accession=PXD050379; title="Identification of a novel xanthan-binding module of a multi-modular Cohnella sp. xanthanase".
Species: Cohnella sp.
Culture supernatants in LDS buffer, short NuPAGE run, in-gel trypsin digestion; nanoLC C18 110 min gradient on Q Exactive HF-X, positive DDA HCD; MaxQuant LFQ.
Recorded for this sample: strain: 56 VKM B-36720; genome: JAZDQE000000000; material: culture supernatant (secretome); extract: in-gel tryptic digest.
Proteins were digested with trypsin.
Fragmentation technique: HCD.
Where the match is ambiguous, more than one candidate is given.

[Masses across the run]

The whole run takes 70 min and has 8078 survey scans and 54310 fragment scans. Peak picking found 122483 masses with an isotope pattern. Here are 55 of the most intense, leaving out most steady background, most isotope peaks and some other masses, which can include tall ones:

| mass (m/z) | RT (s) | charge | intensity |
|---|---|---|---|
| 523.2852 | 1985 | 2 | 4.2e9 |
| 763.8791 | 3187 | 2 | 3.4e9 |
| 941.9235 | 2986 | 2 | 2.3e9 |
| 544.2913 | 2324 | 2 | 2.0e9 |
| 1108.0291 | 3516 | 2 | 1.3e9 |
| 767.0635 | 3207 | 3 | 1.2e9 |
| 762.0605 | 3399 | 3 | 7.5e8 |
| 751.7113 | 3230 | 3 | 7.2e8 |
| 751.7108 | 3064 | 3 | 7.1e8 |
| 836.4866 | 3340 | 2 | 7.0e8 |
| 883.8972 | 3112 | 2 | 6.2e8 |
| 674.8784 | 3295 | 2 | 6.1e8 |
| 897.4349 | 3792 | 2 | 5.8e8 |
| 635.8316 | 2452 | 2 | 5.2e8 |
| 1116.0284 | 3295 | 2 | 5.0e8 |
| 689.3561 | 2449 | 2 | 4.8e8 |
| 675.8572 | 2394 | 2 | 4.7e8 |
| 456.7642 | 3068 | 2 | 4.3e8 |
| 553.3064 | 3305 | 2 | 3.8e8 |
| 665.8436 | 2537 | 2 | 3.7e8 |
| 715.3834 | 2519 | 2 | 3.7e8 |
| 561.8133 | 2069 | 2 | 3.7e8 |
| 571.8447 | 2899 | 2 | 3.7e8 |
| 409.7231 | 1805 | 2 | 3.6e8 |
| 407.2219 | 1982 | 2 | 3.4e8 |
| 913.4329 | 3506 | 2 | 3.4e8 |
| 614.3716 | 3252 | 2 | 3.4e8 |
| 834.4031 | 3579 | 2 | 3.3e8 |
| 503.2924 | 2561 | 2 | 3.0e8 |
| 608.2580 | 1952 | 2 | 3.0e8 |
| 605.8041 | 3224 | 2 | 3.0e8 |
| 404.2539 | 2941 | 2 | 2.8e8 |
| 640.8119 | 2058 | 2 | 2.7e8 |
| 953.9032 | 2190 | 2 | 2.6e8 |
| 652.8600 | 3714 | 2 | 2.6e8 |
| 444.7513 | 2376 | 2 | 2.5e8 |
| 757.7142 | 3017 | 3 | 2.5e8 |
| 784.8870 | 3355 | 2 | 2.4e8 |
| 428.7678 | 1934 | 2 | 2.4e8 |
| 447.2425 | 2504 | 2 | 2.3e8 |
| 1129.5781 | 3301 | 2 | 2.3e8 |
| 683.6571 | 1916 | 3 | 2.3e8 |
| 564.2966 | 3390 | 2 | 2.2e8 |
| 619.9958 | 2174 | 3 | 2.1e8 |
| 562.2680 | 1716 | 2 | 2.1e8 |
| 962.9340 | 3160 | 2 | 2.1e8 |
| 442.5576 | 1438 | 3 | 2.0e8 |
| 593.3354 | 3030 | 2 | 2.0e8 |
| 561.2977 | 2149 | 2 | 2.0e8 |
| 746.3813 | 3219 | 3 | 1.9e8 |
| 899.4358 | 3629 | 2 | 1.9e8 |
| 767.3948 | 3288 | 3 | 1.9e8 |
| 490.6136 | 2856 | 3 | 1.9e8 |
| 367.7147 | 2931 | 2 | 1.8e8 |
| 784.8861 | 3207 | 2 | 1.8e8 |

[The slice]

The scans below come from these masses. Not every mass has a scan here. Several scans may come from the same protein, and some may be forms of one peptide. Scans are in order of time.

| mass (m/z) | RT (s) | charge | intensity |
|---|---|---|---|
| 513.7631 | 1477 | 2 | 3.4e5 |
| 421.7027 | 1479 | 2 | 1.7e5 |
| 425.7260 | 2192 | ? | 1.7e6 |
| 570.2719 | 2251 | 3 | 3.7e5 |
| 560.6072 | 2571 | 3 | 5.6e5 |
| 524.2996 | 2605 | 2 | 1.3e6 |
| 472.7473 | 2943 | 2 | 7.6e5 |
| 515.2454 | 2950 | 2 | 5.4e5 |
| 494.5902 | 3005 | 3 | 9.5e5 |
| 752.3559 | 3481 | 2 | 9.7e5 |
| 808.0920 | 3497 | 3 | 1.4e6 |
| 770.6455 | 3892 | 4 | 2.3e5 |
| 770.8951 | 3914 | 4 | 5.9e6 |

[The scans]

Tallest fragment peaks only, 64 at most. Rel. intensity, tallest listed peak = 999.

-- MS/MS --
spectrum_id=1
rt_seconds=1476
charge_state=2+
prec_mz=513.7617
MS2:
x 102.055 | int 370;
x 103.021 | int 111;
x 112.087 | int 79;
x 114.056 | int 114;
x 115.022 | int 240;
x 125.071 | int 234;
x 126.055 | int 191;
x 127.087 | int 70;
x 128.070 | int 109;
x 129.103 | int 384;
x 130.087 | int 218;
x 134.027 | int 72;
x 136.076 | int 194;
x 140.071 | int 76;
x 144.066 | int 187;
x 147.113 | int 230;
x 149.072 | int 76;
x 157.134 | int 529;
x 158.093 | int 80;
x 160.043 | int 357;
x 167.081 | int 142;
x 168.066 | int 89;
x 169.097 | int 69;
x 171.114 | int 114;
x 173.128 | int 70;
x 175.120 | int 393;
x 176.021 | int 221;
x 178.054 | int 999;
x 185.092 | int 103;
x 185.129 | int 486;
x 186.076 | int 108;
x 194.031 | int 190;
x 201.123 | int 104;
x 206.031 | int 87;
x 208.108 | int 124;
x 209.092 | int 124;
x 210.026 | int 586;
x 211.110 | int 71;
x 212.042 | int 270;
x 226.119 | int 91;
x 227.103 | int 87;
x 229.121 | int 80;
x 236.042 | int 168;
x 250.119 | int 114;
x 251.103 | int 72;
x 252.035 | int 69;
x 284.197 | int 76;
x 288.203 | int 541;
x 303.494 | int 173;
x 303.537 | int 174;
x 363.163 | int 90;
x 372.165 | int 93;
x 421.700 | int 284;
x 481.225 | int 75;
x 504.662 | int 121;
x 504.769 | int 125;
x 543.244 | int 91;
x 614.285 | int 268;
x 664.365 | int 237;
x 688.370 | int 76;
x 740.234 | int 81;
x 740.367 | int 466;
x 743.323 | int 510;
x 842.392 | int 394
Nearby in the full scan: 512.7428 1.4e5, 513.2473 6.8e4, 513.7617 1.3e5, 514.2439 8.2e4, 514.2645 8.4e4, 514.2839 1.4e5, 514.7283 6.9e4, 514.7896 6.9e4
Proposed peptides:
* ALVEAC[Carbamidomethyl]HAR | 0.98
Peak annotations:
102.055: E immonium
112.087: R-NH3 immonium
157.134: a2+
158.093: y1-NH3+
175.120: y1+
185.129: b2+
284.197: b3+
363.163: y6-H2O++
372.165: y6++
421.700: y7++
543.244: y4+
614.285: y5+
743.323: y6+
842.392: y7+

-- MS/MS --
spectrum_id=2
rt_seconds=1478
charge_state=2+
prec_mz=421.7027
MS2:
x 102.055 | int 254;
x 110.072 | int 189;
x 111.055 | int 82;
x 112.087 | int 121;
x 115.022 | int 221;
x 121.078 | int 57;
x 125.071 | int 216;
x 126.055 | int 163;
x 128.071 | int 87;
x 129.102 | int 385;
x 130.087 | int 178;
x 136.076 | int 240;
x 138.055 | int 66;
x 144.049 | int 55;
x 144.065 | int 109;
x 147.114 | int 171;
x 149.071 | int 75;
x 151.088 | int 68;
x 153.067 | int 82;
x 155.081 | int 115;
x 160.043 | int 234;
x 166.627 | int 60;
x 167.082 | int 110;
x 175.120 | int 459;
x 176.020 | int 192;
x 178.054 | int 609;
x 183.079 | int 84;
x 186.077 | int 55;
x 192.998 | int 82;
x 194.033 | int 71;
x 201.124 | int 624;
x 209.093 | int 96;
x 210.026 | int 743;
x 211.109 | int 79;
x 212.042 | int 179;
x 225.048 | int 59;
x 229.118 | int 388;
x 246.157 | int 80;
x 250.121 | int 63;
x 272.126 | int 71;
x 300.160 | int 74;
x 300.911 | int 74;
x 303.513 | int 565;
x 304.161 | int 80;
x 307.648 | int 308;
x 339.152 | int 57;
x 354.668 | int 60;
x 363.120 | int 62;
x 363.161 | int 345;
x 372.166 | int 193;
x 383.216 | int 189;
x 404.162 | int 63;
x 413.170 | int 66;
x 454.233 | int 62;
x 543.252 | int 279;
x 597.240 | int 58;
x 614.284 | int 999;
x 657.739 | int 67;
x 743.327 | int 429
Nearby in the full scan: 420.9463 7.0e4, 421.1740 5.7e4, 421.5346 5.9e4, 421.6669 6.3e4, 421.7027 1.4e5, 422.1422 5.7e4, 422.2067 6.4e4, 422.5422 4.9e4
Compared with scan 1, this peptide measures about 184.12 Da lighter. Recurring here: scan 1's y1+, y4+, y5+, y6+ and y6++.
Proposed peptides:
* VEAC[Carbamidomethyl]HAR | 0.99
Peak annotations:
102.055: E immonium
110.072: H immonium
112.087: R-NH3 immonium
175.120: y1+
201.124: a2+
211.109: b2-H2O+
229.118: b2+
246.157: y2+
272.126: y4++
300.160: b3+
307.648: y5++
363.161: y6-H2O++
372.166: y6++
383.216: y3+
543.252: y4+
597.240: b5+
614.284: y5+
743.327: y6+

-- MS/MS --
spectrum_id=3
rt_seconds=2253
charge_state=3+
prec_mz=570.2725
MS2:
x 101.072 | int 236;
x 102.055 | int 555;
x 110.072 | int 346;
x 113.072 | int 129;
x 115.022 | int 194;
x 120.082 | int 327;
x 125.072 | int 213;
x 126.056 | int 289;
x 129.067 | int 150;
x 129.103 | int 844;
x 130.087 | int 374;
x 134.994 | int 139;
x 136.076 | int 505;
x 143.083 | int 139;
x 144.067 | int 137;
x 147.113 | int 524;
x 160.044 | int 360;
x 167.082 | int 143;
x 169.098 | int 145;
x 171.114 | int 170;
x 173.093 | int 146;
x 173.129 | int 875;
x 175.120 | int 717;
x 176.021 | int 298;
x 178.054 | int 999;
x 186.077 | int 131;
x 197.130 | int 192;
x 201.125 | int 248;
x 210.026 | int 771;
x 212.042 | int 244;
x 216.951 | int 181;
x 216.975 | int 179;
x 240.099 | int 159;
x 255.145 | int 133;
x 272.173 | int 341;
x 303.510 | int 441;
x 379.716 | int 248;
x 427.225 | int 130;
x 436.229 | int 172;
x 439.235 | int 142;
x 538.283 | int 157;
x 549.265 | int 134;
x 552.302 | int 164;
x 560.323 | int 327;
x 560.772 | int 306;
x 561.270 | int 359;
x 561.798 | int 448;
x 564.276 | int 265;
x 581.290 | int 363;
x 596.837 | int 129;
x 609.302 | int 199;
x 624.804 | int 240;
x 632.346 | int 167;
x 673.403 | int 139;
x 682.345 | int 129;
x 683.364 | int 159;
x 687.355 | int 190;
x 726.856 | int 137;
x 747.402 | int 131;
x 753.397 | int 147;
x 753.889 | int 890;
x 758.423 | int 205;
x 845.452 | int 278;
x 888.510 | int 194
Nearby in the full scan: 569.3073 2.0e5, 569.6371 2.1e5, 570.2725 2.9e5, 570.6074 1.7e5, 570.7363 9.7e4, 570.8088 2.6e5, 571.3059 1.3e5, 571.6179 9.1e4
Proposed peptides: not identified

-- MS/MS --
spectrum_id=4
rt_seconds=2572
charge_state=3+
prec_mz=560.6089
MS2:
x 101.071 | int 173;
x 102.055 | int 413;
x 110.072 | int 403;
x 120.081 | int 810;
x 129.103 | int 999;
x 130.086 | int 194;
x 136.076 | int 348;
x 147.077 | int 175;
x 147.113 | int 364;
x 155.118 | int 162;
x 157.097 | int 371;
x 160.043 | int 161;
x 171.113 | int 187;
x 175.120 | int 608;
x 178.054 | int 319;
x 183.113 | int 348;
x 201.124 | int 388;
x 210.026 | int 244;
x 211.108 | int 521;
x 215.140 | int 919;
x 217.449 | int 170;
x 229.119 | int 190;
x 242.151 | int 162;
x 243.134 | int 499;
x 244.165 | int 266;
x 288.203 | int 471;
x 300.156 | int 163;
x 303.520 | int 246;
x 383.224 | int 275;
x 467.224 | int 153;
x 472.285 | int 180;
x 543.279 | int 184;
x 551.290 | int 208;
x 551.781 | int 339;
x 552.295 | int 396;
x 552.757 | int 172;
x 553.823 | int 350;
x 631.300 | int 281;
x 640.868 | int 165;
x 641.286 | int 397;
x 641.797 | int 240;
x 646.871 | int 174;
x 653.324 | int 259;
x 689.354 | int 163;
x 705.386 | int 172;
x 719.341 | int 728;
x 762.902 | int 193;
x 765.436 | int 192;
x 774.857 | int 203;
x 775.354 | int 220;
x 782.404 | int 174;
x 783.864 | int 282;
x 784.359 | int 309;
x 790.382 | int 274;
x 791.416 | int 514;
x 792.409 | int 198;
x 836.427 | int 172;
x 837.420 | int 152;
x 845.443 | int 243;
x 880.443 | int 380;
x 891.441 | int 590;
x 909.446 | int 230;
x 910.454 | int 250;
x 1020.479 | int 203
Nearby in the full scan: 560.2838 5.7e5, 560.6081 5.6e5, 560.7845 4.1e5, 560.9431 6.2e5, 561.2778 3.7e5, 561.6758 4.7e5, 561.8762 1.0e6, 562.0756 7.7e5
Proposed peptides:
* IEGVNFETHSVYER | 0.99
Peak annotations:
102.055: E immonium
110.072: H immonium
120.081: F immonium
136.076: Y immonium
175.120: y1+
215.140: a2+
243.134: b2+
300.156: b3+
467.224: y3+
641.286: y10++
653.324: y5+
719.341: y12++
774.857: y13-H2O++
775.354: y13-NH3++
783.864: y13++
784.359: y13++ 13C
790.382: y6+
891.441: y7+
1020.479: y8+

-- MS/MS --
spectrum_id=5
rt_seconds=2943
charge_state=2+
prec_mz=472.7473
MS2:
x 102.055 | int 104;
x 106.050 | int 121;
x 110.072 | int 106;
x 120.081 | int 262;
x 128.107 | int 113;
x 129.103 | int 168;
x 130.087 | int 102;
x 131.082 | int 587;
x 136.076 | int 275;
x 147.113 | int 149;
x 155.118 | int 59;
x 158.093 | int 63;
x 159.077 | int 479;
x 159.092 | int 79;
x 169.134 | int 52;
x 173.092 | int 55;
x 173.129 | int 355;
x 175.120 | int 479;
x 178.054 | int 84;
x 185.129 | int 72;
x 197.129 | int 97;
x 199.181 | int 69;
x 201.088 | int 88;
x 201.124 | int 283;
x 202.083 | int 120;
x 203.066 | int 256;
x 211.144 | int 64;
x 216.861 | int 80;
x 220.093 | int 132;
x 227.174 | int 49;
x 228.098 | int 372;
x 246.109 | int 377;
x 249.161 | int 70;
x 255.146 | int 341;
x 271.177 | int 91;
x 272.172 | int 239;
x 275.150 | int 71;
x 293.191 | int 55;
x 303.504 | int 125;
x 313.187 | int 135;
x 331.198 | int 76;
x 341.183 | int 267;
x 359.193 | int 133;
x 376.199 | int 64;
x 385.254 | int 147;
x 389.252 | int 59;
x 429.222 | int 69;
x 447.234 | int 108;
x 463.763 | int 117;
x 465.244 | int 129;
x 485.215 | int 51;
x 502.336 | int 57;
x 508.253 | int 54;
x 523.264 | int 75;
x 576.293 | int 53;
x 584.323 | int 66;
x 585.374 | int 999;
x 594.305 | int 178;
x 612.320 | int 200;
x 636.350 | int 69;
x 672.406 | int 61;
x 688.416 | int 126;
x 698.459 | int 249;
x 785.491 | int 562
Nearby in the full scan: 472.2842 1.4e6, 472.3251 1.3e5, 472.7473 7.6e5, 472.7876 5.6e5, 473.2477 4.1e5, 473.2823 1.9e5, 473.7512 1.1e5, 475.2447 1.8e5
Proposed peptides: no peptide assigned

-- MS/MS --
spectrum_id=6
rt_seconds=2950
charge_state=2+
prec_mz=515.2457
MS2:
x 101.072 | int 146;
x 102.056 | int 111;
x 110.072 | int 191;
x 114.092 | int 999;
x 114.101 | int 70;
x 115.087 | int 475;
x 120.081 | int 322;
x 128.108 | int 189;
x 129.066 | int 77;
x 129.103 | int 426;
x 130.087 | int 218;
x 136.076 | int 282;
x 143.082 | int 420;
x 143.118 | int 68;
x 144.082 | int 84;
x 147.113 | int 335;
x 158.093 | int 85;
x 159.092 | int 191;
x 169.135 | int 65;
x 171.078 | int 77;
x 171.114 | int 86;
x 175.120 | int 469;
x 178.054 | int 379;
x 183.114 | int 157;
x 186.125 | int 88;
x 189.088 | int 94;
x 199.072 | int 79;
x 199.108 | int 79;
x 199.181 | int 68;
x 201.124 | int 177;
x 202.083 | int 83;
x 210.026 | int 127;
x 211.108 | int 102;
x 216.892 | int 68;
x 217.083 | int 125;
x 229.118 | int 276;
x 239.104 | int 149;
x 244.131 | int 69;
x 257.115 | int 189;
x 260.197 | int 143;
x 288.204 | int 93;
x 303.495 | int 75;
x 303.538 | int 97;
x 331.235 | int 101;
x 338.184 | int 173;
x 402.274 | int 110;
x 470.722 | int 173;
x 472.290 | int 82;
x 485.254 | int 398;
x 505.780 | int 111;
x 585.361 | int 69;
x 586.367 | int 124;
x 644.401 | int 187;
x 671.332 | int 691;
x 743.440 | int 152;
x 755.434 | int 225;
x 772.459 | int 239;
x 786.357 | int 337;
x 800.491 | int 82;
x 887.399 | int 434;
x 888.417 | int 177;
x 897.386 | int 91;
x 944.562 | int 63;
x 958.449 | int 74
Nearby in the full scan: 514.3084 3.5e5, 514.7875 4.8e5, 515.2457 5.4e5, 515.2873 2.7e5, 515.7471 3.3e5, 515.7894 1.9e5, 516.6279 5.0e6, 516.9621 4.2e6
Proposed peptides:
* AATDWFYR | 0.99
Peak annotations:
115.087: a2+
120.081: F immonium
136.076: Y immonium
143.082: b2+
158.093: y1-NH3+
159.092: W immonium
175.120: y1+
244.131: b3+
338.184: y2+
470.722: y7-H2O++
485.254: y3+
671.332: y4+
786.357: y5+
887.399: y6+
958.449: y7+

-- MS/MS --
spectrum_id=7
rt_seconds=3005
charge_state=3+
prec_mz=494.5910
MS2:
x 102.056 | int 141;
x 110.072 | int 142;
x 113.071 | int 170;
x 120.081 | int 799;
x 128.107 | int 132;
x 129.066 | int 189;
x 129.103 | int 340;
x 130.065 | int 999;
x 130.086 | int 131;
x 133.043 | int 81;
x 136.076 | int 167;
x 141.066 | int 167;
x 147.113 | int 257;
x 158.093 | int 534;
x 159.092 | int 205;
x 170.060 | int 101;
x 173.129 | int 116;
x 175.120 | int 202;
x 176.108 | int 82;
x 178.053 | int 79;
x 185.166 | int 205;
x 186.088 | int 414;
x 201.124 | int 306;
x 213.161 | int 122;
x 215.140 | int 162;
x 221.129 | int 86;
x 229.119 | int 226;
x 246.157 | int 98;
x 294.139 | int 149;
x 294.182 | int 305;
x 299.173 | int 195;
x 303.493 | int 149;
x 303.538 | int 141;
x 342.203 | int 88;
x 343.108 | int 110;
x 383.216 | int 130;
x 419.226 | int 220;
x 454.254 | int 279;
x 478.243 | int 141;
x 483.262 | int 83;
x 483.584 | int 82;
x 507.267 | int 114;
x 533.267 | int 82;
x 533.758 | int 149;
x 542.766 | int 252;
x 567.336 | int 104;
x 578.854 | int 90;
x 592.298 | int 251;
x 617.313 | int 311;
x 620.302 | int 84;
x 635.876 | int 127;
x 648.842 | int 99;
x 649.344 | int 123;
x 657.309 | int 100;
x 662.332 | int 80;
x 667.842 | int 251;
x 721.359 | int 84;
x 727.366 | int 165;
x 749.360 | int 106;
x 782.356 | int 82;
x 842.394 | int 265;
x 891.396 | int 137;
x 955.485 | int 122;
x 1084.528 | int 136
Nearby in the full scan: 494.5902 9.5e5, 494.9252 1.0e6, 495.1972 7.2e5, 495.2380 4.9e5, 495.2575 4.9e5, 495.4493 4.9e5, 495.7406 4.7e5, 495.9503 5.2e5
Proposed peptides:
* NALVEIDC[Carbamidomethyl]IAHR[Methyl]G | 0.90
Peak annotations:
102.056: E immonium
110.072: H immonium
133.043: C(cam) immonium
158.093: a2+
186.088: b2+
246.157: y2+
299.173: b3+
342.203: int LVE
383.216: y3+
454.254: y4+
478.243: y8++
533.758: y9-H2O++
542.766: y9++
567.336: y5+
592.298: y10++
648.842: y11++
649.344: y11++ 13C
727.366: y6+
842.394: y7+
955.485: y8+
1084.528: y9+

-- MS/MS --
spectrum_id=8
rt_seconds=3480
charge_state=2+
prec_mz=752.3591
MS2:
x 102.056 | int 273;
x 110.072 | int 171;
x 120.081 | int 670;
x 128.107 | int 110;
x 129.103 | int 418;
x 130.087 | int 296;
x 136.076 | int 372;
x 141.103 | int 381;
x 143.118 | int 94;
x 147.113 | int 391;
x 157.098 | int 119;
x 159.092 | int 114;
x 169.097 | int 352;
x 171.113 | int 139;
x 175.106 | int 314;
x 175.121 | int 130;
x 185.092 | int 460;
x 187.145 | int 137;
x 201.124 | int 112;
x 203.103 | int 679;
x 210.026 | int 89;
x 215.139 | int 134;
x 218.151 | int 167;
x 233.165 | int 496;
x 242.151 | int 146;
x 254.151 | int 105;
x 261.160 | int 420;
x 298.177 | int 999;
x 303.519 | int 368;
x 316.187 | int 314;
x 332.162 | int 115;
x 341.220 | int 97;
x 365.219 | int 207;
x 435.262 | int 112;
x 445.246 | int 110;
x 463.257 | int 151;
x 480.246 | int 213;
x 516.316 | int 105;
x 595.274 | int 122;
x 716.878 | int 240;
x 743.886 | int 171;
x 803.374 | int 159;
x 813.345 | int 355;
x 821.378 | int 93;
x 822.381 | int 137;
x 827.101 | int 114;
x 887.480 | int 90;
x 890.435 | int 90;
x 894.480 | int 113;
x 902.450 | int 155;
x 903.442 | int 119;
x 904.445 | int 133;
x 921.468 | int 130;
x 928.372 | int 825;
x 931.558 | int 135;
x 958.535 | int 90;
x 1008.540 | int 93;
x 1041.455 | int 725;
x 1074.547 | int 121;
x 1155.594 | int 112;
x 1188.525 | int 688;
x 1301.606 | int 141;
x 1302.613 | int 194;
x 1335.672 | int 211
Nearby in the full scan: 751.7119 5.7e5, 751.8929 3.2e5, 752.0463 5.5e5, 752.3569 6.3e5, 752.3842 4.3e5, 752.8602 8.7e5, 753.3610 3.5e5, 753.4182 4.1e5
Proposed peptides:
* TTIFLDSMDDFAK | 0.99
Peak annotations:
120.081: F immonium
129.103: y1-H2O+
130.087: y1-NH3+
147.113: y1+
175.106: a2+
185.092: b2-H2O+
187.145: int TI-CO
201.124: y2-NH3+
203.103: b2+
215.139: int TI
218.151: y2+
233.165: int IF-CO
261.160: int IF
298.177: b3-H2O+
316.187: b3+
365.219: y3+
435.262: a4+
445.246: b4-H2O+
463.257: b4+
480.246: y4+
595.274: y5+
813.345: y7+
928.372: y8+
1041.455: y9+
1188.525: y10+
1301.606: y11+
1302.613: y11+ 13C

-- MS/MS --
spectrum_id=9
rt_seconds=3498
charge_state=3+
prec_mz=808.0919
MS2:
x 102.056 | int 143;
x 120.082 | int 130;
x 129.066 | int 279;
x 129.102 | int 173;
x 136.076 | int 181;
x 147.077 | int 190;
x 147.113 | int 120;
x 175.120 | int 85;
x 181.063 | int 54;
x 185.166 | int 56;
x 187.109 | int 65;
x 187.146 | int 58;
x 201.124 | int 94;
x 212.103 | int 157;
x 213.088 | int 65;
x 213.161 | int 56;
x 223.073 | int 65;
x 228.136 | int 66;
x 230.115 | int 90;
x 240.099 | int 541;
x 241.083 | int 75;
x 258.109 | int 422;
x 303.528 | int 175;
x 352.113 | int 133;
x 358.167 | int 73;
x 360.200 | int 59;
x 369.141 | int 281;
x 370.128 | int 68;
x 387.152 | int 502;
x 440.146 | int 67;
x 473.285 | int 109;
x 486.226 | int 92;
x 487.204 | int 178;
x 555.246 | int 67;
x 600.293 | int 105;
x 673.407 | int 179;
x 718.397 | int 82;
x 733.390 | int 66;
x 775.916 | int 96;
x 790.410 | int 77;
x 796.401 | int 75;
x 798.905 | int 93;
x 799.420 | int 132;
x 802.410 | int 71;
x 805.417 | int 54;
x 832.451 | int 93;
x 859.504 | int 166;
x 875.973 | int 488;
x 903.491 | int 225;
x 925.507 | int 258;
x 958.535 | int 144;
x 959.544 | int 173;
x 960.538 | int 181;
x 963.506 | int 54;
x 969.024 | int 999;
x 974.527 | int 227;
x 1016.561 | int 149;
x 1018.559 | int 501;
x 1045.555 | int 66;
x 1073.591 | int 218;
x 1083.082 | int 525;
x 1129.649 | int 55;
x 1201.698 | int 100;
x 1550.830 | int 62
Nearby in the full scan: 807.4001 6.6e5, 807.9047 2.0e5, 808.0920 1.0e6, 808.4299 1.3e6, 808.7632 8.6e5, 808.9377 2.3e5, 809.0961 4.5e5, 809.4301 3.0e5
Proposed peptides: unknown

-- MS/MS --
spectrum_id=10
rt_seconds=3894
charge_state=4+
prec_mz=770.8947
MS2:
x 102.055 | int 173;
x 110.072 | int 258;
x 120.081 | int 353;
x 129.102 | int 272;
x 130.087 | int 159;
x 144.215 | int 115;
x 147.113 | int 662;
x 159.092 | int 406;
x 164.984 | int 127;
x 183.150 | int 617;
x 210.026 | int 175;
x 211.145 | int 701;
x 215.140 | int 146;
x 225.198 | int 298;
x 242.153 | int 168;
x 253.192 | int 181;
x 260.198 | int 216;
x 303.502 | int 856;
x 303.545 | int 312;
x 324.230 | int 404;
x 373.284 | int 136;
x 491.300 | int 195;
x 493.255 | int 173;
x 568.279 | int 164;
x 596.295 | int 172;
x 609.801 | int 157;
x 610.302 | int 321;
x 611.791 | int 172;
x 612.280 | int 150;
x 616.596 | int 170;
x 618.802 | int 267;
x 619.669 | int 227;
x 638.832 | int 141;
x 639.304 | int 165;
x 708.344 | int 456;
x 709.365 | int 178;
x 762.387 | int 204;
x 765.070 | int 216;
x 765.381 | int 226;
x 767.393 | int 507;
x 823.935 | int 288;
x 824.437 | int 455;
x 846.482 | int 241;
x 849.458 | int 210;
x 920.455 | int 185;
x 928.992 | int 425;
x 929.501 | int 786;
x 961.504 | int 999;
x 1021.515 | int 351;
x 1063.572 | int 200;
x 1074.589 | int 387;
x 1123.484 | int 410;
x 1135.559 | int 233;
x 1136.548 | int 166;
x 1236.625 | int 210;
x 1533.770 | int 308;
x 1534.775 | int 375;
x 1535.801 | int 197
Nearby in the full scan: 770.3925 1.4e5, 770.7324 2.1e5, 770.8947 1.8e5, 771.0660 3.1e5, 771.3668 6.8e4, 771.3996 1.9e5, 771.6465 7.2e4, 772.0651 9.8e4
Proposed peptides:
* HQNLSQWDNVPILPLDVWEHAYYLK as its M+2 isotope | 0.85
Peak annotations:
102.055: E immonium
110.072: H immonium
129.102: y1-H2O+
130.087: y1-NH3+
147.113: y1+
159.092: W immonium
260.198: y2+
324.230: int PIL
493.255: b4+
596.295: y9-NH3++
611.791: b10++
619.669: y15+++
708.344: b6+
767.393: y12++
823.935: y13++
824.437: y13++ 13C
928.992: y15++
929.501: y15++ 13C
1123.484: b9+
1533.770: y12+
1534.775: y12+ 13C

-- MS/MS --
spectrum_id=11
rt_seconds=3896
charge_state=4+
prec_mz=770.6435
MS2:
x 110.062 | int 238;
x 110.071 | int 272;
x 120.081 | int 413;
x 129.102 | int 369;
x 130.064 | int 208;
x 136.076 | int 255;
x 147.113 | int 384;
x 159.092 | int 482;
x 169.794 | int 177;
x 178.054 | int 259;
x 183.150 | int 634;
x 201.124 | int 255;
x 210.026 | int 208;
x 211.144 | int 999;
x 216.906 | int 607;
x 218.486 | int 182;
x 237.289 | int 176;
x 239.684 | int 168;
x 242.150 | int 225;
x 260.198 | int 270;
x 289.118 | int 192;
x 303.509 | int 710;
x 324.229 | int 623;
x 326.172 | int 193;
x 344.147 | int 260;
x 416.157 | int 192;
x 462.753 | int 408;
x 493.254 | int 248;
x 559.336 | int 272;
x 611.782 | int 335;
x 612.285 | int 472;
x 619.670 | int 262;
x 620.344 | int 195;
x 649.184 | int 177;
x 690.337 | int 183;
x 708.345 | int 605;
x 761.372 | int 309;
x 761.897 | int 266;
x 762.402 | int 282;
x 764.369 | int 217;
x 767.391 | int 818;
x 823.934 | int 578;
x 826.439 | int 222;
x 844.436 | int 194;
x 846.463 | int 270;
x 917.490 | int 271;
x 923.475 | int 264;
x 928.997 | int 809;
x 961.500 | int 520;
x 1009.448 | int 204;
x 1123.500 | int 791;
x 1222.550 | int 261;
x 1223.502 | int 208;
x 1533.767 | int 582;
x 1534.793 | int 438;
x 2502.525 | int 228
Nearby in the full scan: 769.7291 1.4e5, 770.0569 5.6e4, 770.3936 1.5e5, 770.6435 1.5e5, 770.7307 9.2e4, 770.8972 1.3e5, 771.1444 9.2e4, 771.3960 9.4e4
Proposed peptides:
* HQNLSQWDNVPILPLDVWEHAYYLK as its M+1 isotope | 0.90
Peak annotations:
110.071: H immonium
129.102: y1-H2O+
136.076: Y immonium
147.113: y1+
159.092: W immonium
260.198: y2+
324.229: int PIL
326.172: int PLD
416.157: int WDN
493.254: b4+
611.782: b10++
612.285: b10++ 13C
619.670: y15+++
690.337: b6-H2O+
708.345: b6+
767.391: y12++
823.934: y13++
923.475: y7+
928.997: y15++
1009.448: b8+
1123.500: b9+
1222.550: b10+
1533.767: y12+

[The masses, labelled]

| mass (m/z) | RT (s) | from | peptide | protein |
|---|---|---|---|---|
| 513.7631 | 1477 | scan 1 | ALVEAC[Carbamidomethyl]HAR | Alpha-glycosidase (A0ABT6TMZ3) |
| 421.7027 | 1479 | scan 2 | VEAC[Carbamidomethyl]HAR | Alpha-glycosidase (A0ABT6TMZ3) |
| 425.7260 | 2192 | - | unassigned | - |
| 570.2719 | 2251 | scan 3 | unassigned | - |
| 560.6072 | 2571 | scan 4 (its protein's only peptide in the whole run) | IEGVNFETHSVYER | O-antigen ligase family protein (A0ABT6TVE3) (rests on one peptide) |
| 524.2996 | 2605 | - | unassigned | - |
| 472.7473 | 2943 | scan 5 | unassigned | - |
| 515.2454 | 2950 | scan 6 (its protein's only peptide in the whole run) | AATDWFYR | galT (rests on one peptide) |
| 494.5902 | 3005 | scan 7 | NALVEIDC[Carbamidomethyl]IAHR[Methyl]G | RidA family protein (A0ABT6TST0) |
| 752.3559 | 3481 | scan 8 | TTIFLDSMDDFAK | RidA family protein (A0ABT6TST0) |
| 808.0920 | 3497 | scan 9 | unassigned | - |
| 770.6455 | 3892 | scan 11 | HQNLSQWDNVPILPLDVWEHAYYLK as its M+1 isotope | superoxide dismutase (A0ABT6TN52) |
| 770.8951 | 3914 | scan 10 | HQNLSQWDNVPILPLDVWEHAYYLK as its M+2 isotope | superoxide dismutase (A0ABT6TN52) |

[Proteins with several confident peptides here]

- Scans 1 and 2: 2 peptides of Alpha-glycosidase (KB449_24965, A0ABT6TMZ3, Cohnella hashimotonis). These scans cover residues 221-229 of its 599 residues.
- Scans 7 and 8: 2 peptides of RidA family protein (KB449_33505, A0ABT6TST0, Cohnella hashimotonis). These scans cover residues 75-87 and 115-127 of its 127 residues.